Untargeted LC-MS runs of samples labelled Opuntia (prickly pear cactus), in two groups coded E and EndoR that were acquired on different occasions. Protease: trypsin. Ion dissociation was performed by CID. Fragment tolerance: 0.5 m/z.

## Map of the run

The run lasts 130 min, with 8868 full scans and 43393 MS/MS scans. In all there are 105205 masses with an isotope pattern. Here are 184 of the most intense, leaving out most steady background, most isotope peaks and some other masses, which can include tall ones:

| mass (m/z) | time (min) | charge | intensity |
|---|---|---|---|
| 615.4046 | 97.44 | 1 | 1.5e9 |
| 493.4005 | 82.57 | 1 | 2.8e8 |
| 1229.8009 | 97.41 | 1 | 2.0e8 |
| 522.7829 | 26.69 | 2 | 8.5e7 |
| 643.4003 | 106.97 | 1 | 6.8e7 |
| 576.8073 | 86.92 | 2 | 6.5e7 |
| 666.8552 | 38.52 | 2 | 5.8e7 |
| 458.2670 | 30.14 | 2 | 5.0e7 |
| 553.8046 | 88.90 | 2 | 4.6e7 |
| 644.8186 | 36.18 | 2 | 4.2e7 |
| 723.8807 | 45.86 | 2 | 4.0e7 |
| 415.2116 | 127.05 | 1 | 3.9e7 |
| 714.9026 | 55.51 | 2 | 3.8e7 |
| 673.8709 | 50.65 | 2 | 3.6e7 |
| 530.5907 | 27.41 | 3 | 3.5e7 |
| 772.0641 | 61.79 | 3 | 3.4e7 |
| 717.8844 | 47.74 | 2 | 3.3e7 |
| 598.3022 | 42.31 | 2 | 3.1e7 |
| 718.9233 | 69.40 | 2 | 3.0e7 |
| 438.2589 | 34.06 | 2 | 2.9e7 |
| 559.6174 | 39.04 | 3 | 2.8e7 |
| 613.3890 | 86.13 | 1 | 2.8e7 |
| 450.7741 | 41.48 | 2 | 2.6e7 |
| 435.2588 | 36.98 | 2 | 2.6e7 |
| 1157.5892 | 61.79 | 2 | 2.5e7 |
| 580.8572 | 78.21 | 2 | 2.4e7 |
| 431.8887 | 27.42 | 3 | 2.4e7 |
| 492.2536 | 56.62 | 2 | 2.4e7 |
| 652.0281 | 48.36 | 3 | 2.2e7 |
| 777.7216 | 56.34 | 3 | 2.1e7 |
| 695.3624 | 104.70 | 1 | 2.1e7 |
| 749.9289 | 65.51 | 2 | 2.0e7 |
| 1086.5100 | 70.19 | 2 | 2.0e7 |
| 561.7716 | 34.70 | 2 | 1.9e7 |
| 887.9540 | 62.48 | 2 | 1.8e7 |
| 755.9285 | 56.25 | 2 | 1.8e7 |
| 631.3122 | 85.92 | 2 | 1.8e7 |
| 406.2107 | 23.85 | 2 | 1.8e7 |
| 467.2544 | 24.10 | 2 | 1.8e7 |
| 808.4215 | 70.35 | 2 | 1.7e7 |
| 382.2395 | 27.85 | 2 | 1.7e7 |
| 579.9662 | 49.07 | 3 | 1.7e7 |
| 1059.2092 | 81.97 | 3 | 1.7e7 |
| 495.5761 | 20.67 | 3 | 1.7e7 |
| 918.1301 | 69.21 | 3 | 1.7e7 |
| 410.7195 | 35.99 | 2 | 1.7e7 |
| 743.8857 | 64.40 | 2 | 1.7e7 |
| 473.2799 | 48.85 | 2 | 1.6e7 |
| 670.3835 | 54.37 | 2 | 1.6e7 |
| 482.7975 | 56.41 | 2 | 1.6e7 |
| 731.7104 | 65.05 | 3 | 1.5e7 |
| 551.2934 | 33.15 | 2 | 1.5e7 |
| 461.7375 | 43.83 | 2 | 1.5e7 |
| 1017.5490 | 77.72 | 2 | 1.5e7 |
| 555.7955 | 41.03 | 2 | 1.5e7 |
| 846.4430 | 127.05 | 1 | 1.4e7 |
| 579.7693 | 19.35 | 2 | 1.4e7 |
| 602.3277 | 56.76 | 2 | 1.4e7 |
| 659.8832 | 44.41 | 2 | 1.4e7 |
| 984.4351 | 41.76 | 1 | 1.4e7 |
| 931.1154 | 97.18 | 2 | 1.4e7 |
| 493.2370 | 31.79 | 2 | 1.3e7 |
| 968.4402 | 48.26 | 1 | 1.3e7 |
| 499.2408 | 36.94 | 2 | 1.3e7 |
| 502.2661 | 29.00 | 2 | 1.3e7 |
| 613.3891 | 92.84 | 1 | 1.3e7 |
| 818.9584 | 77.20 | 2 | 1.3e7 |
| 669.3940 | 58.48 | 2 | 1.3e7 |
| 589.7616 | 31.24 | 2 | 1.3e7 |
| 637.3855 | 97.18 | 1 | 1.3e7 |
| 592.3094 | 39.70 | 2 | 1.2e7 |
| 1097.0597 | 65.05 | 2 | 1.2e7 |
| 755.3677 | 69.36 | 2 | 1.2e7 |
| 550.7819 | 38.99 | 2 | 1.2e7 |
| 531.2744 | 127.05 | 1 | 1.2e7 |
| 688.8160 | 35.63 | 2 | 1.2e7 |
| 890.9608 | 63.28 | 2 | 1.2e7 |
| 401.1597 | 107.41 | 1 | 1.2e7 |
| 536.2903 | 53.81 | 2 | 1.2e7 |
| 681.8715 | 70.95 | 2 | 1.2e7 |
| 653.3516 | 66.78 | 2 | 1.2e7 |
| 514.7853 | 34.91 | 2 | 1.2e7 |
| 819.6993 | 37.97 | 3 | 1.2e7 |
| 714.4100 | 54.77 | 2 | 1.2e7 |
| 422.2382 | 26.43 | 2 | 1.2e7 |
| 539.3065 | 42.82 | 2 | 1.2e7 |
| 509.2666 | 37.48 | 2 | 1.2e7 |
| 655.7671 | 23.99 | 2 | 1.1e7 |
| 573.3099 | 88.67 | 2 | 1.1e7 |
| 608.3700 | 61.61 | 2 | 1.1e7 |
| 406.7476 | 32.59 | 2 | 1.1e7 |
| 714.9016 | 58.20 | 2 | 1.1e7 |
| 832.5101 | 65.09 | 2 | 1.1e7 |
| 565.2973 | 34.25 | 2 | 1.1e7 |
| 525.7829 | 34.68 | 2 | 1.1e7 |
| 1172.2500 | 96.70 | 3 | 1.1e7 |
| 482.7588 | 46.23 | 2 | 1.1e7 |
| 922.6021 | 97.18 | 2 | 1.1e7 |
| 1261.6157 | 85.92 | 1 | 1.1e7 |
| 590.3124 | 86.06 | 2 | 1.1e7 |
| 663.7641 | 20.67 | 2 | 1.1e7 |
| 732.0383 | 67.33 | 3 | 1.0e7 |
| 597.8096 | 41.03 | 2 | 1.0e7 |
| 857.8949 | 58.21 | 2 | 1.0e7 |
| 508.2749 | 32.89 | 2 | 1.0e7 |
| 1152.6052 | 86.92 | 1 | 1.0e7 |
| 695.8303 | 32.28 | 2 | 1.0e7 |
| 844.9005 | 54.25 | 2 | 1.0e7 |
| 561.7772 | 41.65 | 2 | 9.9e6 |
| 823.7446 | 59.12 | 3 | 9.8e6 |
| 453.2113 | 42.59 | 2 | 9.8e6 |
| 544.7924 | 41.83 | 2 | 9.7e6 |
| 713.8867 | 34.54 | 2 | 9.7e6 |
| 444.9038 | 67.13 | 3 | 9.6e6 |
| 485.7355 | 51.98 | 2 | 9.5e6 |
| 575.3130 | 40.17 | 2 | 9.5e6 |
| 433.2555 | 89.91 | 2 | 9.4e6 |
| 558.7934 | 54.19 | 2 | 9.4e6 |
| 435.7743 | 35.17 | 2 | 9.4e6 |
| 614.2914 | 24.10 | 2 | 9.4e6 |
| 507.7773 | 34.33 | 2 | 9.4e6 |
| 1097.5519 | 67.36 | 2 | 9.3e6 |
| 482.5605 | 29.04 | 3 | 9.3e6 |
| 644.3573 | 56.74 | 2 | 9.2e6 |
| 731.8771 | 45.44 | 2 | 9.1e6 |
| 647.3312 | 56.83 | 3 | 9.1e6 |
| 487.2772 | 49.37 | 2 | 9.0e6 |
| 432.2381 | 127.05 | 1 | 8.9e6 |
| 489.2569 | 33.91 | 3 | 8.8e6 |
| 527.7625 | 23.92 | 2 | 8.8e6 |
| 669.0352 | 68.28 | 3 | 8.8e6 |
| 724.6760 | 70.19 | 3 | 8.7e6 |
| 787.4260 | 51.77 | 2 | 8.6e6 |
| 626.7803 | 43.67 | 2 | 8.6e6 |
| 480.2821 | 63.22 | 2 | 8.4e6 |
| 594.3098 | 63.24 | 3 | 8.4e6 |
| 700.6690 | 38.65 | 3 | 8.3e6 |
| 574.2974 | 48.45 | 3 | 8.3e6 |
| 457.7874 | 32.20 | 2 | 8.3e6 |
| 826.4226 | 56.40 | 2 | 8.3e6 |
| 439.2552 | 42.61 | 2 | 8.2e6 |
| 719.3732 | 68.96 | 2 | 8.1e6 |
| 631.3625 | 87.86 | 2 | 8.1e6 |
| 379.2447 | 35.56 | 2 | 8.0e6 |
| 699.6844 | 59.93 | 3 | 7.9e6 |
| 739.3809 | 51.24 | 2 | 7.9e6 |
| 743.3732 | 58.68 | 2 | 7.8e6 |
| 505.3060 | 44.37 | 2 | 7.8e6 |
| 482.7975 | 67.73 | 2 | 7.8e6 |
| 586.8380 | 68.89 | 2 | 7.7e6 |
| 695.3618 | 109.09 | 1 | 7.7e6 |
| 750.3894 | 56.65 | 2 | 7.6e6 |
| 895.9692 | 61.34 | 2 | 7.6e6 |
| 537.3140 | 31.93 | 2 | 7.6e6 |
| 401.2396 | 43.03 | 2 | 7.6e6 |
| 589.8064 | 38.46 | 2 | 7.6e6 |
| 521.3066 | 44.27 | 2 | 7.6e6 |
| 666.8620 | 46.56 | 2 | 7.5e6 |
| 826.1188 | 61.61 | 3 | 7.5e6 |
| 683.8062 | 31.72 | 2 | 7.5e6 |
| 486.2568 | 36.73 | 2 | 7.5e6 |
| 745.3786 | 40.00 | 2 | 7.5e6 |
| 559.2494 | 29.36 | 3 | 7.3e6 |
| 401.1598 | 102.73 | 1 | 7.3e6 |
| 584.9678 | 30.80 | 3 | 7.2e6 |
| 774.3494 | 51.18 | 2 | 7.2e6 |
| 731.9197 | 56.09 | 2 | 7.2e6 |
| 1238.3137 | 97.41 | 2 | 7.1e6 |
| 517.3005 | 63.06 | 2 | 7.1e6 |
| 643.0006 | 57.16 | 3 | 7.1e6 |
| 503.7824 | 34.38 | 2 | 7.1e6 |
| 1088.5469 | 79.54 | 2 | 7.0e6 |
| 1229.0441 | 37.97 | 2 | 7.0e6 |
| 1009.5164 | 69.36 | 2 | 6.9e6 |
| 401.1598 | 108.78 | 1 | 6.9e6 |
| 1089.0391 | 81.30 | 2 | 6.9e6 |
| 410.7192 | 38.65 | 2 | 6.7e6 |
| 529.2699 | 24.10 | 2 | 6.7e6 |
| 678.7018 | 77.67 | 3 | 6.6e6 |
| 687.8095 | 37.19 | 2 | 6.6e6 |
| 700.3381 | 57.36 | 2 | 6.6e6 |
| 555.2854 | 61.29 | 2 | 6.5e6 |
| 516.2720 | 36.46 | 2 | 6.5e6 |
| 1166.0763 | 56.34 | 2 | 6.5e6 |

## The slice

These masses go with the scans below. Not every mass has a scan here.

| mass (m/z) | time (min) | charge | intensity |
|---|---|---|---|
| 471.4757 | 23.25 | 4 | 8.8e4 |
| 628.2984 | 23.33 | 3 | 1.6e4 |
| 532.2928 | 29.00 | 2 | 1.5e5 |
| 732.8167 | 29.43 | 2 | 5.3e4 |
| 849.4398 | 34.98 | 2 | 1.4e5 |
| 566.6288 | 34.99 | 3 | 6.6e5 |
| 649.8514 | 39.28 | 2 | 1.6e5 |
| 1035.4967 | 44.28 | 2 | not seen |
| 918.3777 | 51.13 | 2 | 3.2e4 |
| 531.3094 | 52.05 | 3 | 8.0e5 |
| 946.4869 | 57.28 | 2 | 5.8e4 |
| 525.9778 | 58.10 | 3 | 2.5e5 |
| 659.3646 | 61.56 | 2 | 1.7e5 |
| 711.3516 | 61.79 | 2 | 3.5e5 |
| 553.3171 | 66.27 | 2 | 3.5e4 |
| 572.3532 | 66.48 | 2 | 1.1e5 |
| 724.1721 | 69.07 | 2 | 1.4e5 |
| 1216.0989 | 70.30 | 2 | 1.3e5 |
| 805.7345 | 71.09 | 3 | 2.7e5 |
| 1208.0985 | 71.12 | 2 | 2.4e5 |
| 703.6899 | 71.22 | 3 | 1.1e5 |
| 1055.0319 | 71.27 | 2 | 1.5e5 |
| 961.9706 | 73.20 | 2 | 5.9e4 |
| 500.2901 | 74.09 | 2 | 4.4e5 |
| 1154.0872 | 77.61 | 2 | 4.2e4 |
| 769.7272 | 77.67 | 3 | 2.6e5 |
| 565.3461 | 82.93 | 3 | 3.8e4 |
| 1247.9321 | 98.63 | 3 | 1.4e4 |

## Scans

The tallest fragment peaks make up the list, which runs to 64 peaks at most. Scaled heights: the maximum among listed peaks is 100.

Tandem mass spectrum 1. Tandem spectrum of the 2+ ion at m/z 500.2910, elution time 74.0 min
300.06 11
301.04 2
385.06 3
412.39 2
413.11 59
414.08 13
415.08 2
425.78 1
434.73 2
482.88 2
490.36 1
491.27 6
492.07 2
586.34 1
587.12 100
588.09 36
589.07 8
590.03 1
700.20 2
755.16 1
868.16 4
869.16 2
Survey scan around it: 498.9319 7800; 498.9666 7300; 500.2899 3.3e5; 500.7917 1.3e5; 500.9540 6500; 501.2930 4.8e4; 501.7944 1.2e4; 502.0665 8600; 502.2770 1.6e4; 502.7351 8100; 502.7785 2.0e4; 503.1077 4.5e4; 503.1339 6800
Assignments:
y6	587.12
b3 +DAL	300.06
b4 +I	413.11
b8	755.16
b9 +I	868.16
precursor-H2O^2	491.27
b4 isotope	414.08
y6 isotope	588.09
b9 isotope	869.16
Match: DALIPSGTII
How sure: 75%
Lower-ranked matches: DALIPTGTVI (prob. 25%)

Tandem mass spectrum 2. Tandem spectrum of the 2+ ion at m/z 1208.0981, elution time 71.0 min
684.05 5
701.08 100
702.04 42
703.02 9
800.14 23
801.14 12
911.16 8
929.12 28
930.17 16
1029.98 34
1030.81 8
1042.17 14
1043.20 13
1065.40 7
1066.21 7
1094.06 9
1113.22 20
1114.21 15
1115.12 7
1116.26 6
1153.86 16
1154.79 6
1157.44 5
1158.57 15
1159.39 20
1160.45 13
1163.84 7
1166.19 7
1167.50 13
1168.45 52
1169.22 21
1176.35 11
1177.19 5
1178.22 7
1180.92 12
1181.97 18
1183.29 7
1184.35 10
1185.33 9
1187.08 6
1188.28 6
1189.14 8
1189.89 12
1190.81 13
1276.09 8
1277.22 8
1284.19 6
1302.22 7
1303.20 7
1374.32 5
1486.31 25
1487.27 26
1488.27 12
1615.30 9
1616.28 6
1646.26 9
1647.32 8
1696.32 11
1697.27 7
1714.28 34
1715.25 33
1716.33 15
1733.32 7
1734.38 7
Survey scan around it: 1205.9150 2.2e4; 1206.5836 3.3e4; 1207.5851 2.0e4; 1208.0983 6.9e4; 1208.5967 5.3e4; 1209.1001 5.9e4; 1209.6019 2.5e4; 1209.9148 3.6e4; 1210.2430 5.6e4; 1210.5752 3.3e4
Assignments:
y6	701.08
y7 +V	800.14
y9 +IE	1042.17
y10 +A	1113.22
y18^2	1029.98
y19^2 +A	1065.40
b12	1302.22
b15 +AIE	1615.30
y6-NH3	684.05
b12-H2O	1284.19
b9 or y8	929.12
b14 or y13	1486.31
y6 isotope	702.04
y7 isotope	801.14
y10 isotope	1114.21
b15 isotope	1616.28
Match: SPTAPDLSC[+57.0215]PLYAIEVPSEVNR
How sure: 90%

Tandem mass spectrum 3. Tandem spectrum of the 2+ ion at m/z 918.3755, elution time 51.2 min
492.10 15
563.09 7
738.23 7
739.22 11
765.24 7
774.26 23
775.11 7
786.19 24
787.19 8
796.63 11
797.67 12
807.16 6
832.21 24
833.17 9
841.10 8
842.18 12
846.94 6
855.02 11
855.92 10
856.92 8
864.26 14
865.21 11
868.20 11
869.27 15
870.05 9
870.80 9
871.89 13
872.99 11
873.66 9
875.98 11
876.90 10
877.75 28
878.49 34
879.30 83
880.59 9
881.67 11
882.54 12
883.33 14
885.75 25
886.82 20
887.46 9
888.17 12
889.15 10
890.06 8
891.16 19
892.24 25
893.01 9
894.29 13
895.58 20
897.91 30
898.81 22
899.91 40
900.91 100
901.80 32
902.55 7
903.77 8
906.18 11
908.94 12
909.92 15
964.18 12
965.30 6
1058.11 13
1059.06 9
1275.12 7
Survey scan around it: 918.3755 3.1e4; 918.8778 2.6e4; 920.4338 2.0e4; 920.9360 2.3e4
Assignments:
y6	738.23
y8 +C[+57.0215]C[+57.0215]	1058.11
y12^2	796.63
y13^2 +A	832.21
y8 isotope	1059.06
Match: ATAC[+57.0215]NM[+15.9949]LC[+57.0215]C[+57.0215]YADELK
How sure: 90%

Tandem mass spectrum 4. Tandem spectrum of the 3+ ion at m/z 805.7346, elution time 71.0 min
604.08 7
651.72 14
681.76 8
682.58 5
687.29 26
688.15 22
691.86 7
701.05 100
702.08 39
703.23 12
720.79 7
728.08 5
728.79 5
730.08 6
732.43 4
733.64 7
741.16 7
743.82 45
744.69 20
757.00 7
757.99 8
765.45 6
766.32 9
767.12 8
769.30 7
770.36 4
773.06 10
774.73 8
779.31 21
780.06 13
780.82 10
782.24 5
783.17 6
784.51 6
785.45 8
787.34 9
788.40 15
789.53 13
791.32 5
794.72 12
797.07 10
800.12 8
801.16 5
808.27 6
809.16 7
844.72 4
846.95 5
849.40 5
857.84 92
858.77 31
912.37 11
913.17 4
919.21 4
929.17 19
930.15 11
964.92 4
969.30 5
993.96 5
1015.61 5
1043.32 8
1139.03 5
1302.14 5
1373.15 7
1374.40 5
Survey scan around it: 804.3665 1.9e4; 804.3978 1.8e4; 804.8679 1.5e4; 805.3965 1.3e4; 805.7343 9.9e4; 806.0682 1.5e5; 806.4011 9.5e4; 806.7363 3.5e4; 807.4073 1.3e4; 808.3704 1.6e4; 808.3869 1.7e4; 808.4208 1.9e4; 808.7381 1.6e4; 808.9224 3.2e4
Assignments:
y5	604.08
y6 +P	701.05
y7 +V	800.12
b8	769.30
b12^2	651.72
b13^2 +A	687.29
b15^2 +IE	808.27
b16^2 +V	857.84
y7-H2O	782.24
y7-NH3	783.17
y13^2 or b14^2	743.82
y8 or b9	929.17
y6 isotope	702.08
b8 isotope	770.36
y7 isotope	801.16
Match: SPTAPDLSC[+57.0215]PLYAIEVPSEVNR
How sure: 90%

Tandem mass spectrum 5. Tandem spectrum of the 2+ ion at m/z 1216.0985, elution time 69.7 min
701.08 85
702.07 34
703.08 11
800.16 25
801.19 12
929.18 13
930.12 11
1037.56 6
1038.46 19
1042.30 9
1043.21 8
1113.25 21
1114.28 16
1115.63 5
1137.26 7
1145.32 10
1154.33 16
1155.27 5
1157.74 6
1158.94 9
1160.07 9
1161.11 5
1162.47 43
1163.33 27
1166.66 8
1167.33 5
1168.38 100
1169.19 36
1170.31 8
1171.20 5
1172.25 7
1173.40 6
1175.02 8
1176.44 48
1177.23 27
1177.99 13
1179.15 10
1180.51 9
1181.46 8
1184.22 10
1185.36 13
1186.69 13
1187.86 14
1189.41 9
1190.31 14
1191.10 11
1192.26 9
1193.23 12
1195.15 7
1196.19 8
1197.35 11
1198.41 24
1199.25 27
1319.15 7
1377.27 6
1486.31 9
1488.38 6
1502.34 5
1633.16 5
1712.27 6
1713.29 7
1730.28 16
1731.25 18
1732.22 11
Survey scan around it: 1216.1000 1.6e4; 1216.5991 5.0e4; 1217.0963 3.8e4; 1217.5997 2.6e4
Assignments: nothing assigned
Match: no peptide assigned

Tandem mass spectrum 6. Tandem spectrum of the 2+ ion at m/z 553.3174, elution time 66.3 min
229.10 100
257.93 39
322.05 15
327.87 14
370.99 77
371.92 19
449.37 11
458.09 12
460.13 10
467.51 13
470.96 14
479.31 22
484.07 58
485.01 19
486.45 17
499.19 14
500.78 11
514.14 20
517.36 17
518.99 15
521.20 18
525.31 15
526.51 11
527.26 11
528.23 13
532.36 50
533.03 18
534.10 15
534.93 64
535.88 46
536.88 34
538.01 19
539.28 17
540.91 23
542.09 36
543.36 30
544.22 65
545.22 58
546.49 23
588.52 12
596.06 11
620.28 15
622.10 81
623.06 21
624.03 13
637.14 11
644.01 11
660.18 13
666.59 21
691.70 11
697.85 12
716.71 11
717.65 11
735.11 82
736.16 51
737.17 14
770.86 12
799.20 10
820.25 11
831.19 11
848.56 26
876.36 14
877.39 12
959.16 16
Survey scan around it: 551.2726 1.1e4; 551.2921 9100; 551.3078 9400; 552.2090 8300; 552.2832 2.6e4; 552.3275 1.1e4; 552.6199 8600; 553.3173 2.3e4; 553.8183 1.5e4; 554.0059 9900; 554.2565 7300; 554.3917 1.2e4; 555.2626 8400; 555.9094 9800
Assignments:
y4	534.93
y5 +S	622.10
y6 +I	735.11
y8^2 +AL	460.13
b3 +DAA	257.93
b4 +L	370.99
b5 +I	484.07
b8 +SFL	831.19
b9 +Q	959.16
precursor-H2O^2	544.22
b4 isotope	371.92
b5 isotope	485.01
y5 isotope	623.06
Match: DAALISFLQK
How sure: 99%

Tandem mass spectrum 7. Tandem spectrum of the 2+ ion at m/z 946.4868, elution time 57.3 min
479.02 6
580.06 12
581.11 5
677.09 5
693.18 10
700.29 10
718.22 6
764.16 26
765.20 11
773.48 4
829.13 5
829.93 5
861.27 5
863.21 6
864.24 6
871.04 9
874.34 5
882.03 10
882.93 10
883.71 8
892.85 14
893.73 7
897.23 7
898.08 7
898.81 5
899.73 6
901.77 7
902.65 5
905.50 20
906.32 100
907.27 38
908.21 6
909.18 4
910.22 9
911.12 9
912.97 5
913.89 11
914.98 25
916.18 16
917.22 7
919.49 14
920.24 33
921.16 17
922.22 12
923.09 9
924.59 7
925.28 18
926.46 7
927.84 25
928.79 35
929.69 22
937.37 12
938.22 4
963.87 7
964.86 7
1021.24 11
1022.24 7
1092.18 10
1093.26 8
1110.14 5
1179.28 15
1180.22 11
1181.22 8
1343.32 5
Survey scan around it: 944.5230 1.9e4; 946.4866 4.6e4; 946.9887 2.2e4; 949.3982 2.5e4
Assignments:
y5	479.02
y6 +T	580.06
y7 +I	693.18
y8 +A	764.16
y9 +V	863.21
y10 +G	920.24
y11 +T	1021.24
y13 +SA	1179.28
b8	871.04
precursor-H2O^2	937.37
y6 isotope	581.11
y8 isotope	765.20
y10 isotope	921.16
y11 isotope	1022.24
y13 isotope	1180.22
Match: FSITTYSATGVAITSSGTK
How sure: 99%

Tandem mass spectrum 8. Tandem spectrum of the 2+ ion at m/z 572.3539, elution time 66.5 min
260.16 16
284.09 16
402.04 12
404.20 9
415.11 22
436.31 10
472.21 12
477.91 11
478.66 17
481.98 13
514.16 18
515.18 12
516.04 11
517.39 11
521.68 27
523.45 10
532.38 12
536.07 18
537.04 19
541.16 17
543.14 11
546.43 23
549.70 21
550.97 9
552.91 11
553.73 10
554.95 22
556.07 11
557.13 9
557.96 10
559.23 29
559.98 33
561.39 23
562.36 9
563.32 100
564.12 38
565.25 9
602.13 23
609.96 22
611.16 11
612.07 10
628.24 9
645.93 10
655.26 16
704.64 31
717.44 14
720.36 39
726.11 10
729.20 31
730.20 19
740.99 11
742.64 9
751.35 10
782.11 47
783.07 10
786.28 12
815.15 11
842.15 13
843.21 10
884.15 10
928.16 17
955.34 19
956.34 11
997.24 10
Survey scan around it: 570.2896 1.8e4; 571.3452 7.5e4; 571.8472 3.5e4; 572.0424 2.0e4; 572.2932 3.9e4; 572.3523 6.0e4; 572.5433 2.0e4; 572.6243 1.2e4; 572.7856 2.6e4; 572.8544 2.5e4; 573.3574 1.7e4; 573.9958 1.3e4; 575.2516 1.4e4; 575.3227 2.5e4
Assignments:
y2 +IK	260.16
y4 +LV	472.21
y6 +QE	729.20
y7 +L	842.15
y8 +L	955.34
b4	415.11
b5 +Q	543.14
b3-H2O	284.09
precursor-H2O^2	563.32
y6 isotope	730.20
y8 isotope	956.34
Match: STLLQELVIK
How sure: 99%

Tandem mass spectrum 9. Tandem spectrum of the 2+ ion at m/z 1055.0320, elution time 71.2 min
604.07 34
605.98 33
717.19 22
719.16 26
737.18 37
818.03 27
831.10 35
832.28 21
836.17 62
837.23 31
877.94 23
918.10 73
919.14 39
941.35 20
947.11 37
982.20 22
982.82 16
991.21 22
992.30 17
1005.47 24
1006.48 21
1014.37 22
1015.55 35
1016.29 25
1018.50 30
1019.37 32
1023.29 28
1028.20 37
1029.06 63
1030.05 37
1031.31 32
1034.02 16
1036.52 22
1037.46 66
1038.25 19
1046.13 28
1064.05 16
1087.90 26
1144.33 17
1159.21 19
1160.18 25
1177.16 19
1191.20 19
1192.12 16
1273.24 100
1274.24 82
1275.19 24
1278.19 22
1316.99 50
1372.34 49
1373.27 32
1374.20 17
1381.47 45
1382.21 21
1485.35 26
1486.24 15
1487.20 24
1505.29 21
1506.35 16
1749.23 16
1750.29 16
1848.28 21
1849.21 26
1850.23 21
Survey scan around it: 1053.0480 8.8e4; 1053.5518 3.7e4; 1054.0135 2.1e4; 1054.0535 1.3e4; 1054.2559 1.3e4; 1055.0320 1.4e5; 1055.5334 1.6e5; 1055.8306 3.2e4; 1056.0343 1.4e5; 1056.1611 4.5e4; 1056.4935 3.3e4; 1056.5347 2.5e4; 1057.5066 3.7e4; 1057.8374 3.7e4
Assignments:
y5	604.07
y6 +L	717.19
y7 +N	831.10
y8 +S	918.10
y10 +LQ	1159.21
y11 +N	1273.24
y12 +V	1372.34
y13 +L	1485.35
b6	737.18
b7 +V	836.17
b10 +NLQ	1191.20
b11 +S	1278.19
b13 +NL	1505.29
b5-H2O	605.98
b6-H2O	719.16
b7-H2O	818.03
y7 isotope	832.28
b7 isotope	837.23
y8 isotope	919.14
b10 isotope	1192.12
y11 isotope	1274.24
y12 isotope	1373.27
y13 isotope	1486.24
b13 isotope	1506.35
Match: ELM[+15.9949]AYLVNLQSNLDEVNK
How sure: 99%

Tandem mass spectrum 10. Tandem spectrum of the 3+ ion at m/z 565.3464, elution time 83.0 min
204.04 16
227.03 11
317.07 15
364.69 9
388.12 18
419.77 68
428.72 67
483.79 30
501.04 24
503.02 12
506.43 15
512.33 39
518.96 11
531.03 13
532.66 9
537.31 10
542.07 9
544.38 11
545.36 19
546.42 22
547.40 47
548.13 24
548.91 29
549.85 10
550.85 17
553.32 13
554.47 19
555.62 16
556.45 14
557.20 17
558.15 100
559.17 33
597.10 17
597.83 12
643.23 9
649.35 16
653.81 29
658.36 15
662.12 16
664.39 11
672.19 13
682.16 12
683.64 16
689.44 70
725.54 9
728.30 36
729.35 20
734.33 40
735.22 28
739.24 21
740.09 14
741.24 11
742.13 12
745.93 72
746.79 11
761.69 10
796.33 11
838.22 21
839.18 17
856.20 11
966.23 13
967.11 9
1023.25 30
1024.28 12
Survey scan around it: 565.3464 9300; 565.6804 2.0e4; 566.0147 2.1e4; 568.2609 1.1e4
Assignments:
y2 +GK	204.04
y3 +I	317.07
y4 +A	388.12
y5 +I	501.04
y6 +G	558.15
y8 +GI	728.30
y8^2	364.69
y9^2 +Q	428.72
y14^2	649.35
y16^2 +GL	734.33
b2 +IL	227.03
b7	682.16
b8 +G	739.24
b9 +V	838.22
b9^2	419.77
b10^2 +Q	483.79
b11 +G	1023.25
b11^2	512.33
b13^2 +IG	597.10
b14^2 +I	653.81
b15^2 +A	689.44
b16^2 +I	745.93
y6 isotope	559.17
y8 isotope	729.35
b11 isotope	1024.28
Match: ILGLGDLGVQGIGIAIGK
How sure: 99%

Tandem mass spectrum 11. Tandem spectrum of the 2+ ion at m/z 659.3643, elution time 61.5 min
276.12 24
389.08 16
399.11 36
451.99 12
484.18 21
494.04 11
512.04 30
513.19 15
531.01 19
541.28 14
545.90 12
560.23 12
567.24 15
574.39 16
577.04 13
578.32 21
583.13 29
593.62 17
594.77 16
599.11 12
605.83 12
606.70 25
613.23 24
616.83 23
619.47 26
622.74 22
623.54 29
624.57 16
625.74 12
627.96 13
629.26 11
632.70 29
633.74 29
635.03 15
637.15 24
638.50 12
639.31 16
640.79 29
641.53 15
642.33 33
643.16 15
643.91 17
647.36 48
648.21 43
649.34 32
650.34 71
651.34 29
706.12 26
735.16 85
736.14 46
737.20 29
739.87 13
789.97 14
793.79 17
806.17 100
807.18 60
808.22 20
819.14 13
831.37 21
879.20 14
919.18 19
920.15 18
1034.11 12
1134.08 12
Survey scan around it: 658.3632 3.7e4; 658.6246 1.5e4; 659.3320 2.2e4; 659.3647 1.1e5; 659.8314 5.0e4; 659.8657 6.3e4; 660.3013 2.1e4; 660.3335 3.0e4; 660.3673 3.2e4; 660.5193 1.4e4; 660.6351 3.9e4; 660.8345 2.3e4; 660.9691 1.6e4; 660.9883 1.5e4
Assignments:
y2 +TR	276.12
y3 +I	389.08
y6 +SC[+57.0215]V	735.16
y7 +A	806.17
y8 +I	919.18
y10^2 +LD	574.39
b4	399.11
b5 +I	512.04
b6 +A	583.13
b5-H2O	494.04
a5	484.18
precursor-H2O^2	650.34
y6 isotope	736.14
y7 isotope	807.18
Match: LGLDIASC[+57.0215]VITR
How sure: 99%

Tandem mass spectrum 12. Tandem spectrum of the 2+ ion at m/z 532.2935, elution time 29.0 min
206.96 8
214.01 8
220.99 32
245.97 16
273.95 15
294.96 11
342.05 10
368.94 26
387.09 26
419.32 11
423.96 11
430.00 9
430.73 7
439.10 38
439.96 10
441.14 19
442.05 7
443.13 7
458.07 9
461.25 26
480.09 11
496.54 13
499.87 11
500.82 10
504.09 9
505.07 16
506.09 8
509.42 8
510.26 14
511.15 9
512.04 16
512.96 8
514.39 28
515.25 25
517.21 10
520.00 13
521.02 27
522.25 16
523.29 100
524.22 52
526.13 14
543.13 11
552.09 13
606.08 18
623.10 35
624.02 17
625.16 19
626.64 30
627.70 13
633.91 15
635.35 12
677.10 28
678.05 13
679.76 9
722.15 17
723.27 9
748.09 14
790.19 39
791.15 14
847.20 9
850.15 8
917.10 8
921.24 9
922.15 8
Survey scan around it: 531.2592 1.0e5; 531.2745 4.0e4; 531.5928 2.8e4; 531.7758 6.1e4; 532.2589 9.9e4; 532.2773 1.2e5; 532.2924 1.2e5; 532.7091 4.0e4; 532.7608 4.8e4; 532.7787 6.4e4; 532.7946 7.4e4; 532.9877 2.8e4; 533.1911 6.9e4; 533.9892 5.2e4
Assignments:
y3 +YEK	439.10
y4 +I	552.09
y5 +A	623.10
y6 +V	722.15
y7 +Q	850.15
y8 +A	921.24
y8^2	461.25
b3 +AAA	214.01
b4 +Q	342.05
b5 +V	441.14
b6 +A	512.04
b7 +I	625.16
b9 +YE	917.10
b5-NH3	423.96
precursor-H2O^2	523.29
y3 isotope	439.96
b5 isotope	442.05
y5 isotope	624.02
y6 isotope	723.27
Match: AAAQVAIYEK
How sure: 99%

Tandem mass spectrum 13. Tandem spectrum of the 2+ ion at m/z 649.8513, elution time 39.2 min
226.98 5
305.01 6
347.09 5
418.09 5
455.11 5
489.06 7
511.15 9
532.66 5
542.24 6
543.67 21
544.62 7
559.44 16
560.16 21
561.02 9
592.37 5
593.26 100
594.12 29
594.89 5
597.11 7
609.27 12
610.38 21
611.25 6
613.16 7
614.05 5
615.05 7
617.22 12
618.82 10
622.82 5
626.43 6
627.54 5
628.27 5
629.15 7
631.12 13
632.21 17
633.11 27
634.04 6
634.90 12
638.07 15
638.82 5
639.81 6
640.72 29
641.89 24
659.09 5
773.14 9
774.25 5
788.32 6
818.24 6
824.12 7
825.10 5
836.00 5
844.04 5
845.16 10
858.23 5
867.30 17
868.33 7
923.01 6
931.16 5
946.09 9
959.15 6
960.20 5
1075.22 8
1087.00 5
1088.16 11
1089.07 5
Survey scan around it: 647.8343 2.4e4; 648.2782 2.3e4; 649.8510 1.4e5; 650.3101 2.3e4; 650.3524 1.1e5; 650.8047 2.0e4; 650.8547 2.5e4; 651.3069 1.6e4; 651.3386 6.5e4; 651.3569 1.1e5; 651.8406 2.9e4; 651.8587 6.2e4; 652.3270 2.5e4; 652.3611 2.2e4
Assignments:
y3 +SAK	305.01
y4 +I	418.09
y5 +A	489.06
y6 +A	560.16
y7 +V	659.09
y8 +N	773.14
y11 +EDA	1088.16
y12^2 +P	593.26
b4	455.11
y6-H2O	542.24
precursor-H2O^2	640.72
y6 isotope	561.02
y8 isotope	774.25
y11 isotope	1089.07
Match: LPEDANVAAISAK
How sure: 99%

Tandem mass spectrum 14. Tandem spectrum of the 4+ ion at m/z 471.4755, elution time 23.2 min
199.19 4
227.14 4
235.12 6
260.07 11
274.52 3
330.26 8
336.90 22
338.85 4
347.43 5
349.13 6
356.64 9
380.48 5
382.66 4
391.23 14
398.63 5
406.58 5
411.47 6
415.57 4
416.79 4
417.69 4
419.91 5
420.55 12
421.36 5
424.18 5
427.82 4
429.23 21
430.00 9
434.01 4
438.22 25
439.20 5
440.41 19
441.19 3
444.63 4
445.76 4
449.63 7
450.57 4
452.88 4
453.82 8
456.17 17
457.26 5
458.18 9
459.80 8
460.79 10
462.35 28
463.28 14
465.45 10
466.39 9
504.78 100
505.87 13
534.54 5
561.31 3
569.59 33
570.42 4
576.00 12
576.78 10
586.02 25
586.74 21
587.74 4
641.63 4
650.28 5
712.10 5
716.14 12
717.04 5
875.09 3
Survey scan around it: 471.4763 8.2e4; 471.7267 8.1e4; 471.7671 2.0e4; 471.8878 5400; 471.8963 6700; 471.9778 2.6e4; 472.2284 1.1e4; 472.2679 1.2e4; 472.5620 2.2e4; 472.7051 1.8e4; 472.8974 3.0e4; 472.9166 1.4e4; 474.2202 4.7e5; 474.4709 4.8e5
Assignments:
y8^2	456.17
y9^2 +P	504.78
y10^2 +Y	586.74
b7^2	356.64
b8^2 +Y	438.22
y4-NH3 or b8-H2O^2	429.23
Match: GNHSSTQYPDVNHATVR
How sure: 99%

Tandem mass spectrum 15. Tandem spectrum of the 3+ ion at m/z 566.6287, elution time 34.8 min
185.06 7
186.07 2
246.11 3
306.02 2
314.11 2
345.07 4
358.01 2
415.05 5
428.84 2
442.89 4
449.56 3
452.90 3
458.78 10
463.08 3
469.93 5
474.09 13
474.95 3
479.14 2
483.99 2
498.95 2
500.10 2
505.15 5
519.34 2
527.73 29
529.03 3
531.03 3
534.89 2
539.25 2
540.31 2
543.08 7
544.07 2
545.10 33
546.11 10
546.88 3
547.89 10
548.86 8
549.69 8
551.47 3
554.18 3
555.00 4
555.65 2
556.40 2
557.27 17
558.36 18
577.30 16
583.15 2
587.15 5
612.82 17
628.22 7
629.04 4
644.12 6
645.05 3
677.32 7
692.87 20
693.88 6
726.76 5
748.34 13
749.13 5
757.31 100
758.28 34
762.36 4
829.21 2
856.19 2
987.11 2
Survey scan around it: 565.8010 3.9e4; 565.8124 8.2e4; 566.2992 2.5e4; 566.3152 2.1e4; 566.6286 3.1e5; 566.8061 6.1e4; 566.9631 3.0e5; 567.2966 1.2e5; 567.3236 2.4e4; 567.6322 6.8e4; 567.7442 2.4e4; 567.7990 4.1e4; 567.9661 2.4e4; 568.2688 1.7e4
Assignments:
y2 +AR	246.11
y3 +V	345.07
y4 +E	474.09
y5 +A	545.10
y6 +V	644.12
y11^2	628.22
y12^2 +E	692.87
y13^2 +E	757.31
b2 +AL	185.06
b3 +E	314.11
b8^2	463.08
b9^2 +E	527.73
b10^2 +V	577.30
b11^2 +A	612.82
b12^2 +E	677.32
b13^2 +V	726.76
b14^2 +A	762.36
y13-H2O^2	748.34
b5-NH3	554.18
y4 isotope	474.95
y5 isotope	546.11
y6 isotope	645.05
Match: ALEEKPQEEVAEVAR
How sure: 99%

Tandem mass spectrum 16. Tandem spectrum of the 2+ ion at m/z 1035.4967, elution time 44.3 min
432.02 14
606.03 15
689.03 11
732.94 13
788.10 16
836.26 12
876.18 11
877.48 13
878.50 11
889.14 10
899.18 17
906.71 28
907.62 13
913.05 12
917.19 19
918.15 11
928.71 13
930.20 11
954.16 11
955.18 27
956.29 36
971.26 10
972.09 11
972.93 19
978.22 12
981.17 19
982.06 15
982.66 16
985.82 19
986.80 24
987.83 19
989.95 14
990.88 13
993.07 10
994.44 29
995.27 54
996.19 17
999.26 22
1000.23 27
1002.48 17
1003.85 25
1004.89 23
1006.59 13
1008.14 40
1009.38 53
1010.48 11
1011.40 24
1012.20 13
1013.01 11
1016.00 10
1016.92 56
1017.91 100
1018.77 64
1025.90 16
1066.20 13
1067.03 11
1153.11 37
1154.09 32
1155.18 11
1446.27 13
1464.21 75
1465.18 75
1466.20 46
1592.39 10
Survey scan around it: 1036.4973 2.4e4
Assignments:
y3 +QER	432.02
y6 +GSL	689.03
y7 +M[+15.9949]	836.26
y9 +TE	1066.20
y10 +S	1153.11
y13 +PTL	1464.21
y13^2	732.94
y14 +Q	1592.39
y16^2 +GY	906.71
y17^2 +V	956.29
b6	606.03
b9 +PTL	917.19
b9-H2O	899.18
b9 isotope	918.15
y9 isotope	1067.03
y10 isotope	1154.09
y13 isotope	1465.18
Match: SAVGYQPTLSTEM[+15.9949]GSLQER
How sure: 99%

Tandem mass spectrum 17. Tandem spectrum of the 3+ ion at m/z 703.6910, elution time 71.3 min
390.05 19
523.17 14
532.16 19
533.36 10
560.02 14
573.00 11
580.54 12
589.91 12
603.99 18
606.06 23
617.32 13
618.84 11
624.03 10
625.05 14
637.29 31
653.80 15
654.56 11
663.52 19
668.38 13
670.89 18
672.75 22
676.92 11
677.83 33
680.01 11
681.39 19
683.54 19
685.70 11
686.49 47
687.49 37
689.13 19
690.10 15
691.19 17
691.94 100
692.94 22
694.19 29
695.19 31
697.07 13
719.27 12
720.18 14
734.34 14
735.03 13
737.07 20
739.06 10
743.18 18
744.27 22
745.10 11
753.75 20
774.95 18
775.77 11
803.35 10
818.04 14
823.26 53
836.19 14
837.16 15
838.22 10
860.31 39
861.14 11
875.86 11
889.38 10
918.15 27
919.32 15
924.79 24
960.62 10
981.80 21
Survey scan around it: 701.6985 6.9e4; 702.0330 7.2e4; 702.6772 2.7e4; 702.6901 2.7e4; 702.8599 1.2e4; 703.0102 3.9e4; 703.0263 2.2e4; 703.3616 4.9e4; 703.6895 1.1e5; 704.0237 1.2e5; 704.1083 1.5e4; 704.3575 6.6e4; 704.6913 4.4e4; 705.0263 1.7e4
Same neutral mass as scan 9, at another charge and at about the same time. Recurring here: that scan's b6, b7, y5 and y8.
Assignments:
y5	603.99
y8 +SNL	918.15
y11^2 +NLQ	637.29
y12^2 +V	686.49
y13^2 +L	743.18
y15^2 +AY	860.31
b3 +ELM[+15.9949]	390.05
b5 +AY	624.03
b6 +L	737.07
b7 +V	836.19
b9^2 +NL	532.16
y12-H2O^2	677.83
b5-H2O	606.06
b16^2 or y16-H2O^2	924.79
y8 isotope	919.32
Match: ELM[+15.9949]AYLVNLQSNLDEVNK
How sure: 90%

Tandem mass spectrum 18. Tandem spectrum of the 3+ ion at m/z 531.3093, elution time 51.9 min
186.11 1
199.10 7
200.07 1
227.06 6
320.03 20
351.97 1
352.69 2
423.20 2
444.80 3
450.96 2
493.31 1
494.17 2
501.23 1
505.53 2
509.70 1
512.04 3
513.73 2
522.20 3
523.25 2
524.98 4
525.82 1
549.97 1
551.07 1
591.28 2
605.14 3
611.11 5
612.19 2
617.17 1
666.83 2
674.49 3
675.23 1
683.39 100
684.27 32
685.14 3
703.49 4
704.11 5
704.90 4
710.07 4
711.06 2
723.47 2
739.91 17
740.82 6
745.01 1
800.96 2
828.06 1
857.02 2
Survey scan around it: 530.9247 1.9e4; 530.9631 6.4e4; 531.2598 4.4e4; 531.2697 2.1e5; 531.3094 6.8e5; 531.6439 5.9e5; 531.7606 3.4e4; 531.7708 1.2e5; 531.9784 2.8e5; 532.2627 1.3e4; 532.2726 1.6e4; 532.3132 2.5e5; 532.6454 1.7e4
Assignments:
y5	605.14
y6 +V	704.11
y6^2	352.69
y12^2	683.39
y13^2 +I	739.91
b2 +II	227.06
b6^2	320.03
b8^2 +SY	444.80
b13^2	723.47
a2	199.10
Match: IIGKPESYVM[+15.9949]VVLK
How sure: 99%

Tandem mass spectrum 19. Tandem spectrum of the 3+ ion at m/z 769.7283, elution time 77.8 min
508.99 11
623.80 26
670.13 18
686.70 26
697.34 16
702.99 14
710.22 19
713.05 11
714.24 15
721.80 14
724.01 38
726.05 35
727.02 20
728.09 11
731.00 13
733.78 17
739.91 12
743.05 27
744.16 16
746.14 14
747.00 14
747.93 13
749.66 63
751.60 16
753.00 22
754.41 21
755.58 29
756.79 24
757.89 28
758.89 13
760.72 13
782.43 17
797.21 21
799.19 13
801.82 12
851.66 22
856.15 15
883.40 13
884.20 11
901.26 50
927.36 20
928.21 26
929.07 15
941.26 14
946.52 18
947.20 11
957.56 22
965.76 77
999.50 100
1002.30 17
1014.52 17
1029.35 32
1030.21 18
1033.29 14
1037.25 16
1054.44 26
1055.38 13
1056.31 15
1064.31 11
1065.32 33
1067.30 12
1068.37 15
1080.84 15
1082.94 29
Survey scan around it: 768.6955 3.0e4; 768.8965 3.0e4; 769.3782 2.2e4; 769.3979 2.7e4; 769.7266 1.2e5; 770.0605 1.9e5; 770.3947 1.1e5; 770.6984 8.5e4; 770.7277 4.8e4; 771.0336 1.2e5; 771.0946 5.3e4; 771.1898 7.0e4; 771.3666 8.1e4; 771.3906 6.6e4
Assignments:
y7	726.05
y14^2	733.78
b20^2	1002.30
y7 isotope	727.02
Match: LAEGGTAIQLILDQSAGC[+57.0215]GFASK
How sure: 90%

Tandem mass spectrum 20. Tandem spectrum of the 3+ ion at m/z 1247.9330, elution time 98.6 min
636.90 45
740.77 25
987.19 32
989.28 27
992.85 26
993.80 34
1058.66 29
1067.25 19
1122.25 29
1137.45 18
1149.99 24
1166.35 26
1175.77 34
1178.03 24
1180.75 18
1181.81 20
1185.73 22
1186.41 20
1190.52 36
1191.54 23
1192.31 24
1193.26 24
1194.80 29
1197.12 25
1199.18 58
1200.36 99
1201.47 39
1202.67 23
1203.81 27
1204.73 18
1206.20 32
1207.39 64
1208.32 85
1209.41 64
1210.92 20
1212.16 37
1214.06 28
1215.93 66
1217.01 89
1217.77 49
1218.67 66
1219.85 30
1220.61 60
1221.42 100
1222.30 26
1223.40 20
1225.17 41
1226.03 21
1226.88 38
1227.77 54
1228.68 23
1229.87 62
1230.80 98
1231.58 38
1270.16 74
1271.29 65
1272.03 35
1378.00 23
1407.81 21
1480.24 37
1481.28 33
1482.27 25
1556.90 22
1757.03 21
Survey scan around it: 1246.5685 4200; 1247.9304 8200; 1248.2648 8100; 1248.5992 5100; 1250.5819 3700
Assignments:
y17^2	992.85
b17	1757.03
b21^2	1067.25
b26^2	1378.00
b22-H2O^2	1122.25
Match: FPALYNFGDSNSDTGGISAAFQPIPWPYGQTFFK selected as M+1
How sure: 55%
Lower-ranked matches: MASTSC[+57.0215]FFHHHAAAISGPVAARNPGSQRYPMAASR (prob. 10%)

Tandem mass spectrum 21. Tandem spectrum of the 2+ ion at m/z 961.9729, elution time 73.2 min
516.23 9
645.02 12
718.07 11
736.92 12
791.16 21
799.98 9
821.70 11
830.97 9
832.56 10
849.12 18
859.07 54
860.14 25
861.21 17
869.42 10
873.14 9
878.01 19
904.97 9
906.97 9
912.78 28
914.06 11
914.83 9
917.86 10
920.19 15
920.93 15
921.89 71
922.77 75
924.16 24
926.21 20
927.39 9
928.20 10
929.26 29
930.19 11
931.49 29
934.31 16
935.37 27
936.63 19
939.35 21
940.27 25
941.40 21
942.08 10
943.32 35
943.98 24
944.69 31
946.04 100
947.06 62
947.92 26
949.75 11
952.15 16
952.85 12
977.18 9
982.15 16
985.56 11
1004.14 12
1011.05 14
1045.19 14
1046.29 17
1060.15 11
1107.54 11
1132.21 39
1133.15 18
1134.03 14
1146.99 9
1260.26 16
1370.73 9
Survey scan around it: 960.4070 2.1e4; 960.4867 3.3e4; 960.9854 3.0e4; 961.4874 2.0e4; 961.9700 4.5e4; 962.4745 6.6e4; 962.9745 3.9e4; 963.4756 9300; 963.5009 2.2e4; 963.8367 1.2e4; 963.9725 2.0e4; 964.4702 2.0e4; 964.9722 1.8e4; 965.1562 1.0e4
Assignments:
y7	859.07
y8 +S	946.04
y9 +V	1045.19
y10 +S	1132.21
y11 +Q	1260.26
b7	791.16
b8 +S	878.01
b9 +V	977.18
b6-H2O	645.02
b10-H2O	1046.29
precursor-H2O^2	952.85
y8 isotope	947.06
y10 isotope	1133.15
Match: SFISDLQSVSPLTEDER
How sure: 90%

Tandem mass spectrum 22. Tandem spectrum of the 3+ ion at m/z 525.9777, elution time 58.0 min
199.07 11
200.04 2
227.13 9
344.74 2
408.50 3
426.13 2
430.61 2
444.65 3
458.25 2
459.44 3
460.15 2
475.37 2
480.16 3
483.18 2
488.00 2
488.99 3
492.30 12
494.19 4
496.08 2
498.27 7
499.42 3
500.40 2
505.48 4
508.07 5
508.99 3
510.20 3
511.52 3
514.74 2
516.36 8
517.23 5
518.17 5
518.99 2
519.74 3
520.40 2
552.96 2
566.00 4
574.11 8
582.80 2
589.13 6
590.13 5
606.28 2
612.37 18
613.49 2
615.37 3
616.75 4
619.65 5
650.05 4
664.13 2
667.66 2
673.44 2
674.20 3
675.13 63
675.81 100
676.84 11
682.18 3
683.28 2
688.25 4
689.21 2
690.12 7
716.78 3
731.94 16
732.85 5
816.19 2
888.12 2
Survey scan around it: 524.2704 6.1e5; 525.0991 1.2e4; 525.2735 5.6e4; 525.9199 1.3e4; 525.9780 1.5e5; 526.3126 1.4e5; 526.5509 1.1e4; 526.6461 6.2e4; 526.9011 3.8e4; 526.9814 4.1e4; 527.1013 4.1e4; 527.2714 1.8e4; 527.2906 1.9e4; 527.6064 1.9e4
Against scan 18, this peptide measures about 15.99 Da lighter. Shared peaks include that scan's b2. Moved by the same mass, divided by the ion's charge: scan 18's y5 to 589.13, y6 to 688.25, y12^2 to 675.81, y13^2 to 731.94.
Assignments:
y4	458.25
y5 +M	589.13
y6 +V	688.25
y12^2	675.81
y13^2 +I	731.94
b2 +II	227.13
b9^2	494.19
b5-NH3	492.30
a2	199.07
y10-H2O^2 or y10-NH3^2	574.11
Match: IIGKPESYVMVVLK
How sure: 99%

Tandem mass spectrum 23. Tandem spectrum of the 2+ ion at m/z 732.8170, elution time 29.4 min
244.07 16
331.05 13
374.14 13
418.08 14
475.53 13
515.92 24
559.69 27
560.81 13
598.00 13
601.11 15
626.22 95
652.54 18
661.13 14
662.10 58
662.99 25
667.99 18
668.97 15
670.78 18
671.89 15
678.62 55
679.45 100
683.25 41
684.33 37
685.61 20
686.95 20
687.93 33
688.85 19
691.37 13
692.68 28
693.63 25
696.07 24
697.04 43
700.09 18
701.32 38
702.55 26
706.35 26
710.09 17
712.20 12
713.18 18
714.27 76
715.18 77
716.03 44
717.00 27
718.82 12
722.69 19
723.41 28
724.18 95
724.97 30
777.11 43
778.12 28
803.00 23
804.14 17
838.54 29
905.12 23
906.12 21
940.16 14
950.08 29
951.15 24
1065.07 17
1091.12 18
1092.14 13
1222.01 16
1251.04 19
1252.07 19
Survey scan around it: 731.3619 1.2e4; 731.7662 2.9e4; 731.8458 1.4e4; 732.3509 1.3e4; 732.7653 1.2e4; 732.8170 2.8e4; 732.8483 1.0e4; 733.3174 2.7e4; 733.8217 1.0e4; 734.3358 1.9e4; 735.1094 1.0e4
Assignments:
y3 +PSK	331.05
y4 +S	418.08
y6 +PM[+15.9949]	662.10
y7 +D	777.11
y8 +Q	905.12
y9 +W	1091.12
y10^2 +C[+57.0215]	626.22
y11^2 +N	683.25
b3 +VNC[+57.0215]	374.14
b5 +WQ	687.93
b6 +D	803.00
y6 isotope	662.99
b5 isotope	688.85
y7 isotope	778.12
y9 isotope	1092.14
Match: VNC[+57.0215]WQDPM[+15.9949]SPSK
How sure: 99%

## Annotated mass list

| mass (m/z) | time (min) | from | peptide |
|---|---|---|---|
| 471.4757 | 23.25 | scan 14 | GNHSSTQYPDVNHATVR |
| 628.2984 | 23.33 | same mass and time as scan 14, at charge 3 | GNHSSTQYPDVNHATVR |
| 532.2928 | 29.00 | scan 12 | AAAQVAIYEK |
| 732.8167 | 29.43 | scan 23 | VNC[+57.0215]WQDPM[+15.9949]SPSK |
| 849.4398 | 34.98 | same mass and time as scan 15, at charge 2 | ALEEKPQEEVAEVAR |
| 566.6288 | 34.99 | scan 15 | ALEEKPQEEVAEVAR |
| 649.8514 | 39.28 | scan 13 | LPEDANVAAISAK |
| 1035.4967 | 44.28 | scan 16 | SAVGYQPTLSTEM[+15.9949]GSLQER |
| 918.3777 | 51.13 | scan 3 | ATAC[+57.0215]NM[+15.9949]LC[+57.0215]C[+57.0215]YADELK |
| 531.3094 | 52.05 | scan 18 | IIGKPESYVM[+15.9949]VVLK |
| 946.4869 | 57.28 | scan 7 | FSITTYSATGVAITSSGTK |
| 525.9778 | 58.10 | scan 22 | IIGKPESYVMVVLK |
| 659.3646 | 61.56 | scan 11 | LGLDIASC[+57.0215]VITR |
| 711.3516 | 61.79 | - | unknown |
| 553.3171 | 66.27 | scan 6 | DAALISFLQK |
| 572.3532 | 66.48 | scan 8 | STLLQELVIK |
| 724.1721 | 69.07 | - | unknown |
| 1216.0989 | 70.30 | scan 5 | unknown |
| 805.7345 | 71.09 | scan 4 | SPTAPDLSC[+57.0215]PLYAIEVPSEVNR |
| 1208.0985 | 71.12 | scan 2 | SPTAPDLSC[+57.0215]PLYAIEVPSEVNR |
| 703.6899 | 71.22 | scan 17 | ELM[+15.9949]AYLVNLQSNLDEVNK |
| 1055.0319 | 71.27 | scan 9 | ELM[+15.9949]AYLVNLQSNLDEVNK |
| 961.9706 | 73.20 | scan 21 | SFISDLQSVSPLTEDER |
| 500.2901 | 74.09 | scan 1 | DALIPSGTII (uncertain) |
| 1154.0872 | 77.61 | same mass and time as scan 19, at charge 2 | LAEGGTAIQLILDQSAGC[+57.0215]GFASK |
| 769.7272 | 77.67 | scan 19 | LAEGGTAIQLILDQSAGC[+57.0215]GFASK |
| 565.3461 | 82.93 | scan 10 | ILGLGDLGVQGIGIAIGK |
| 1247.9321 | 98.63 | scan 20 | FPALYNFGDSNSDTGGISAAFQPIPWPYGQTFFK selected as M+1 (uncertain) |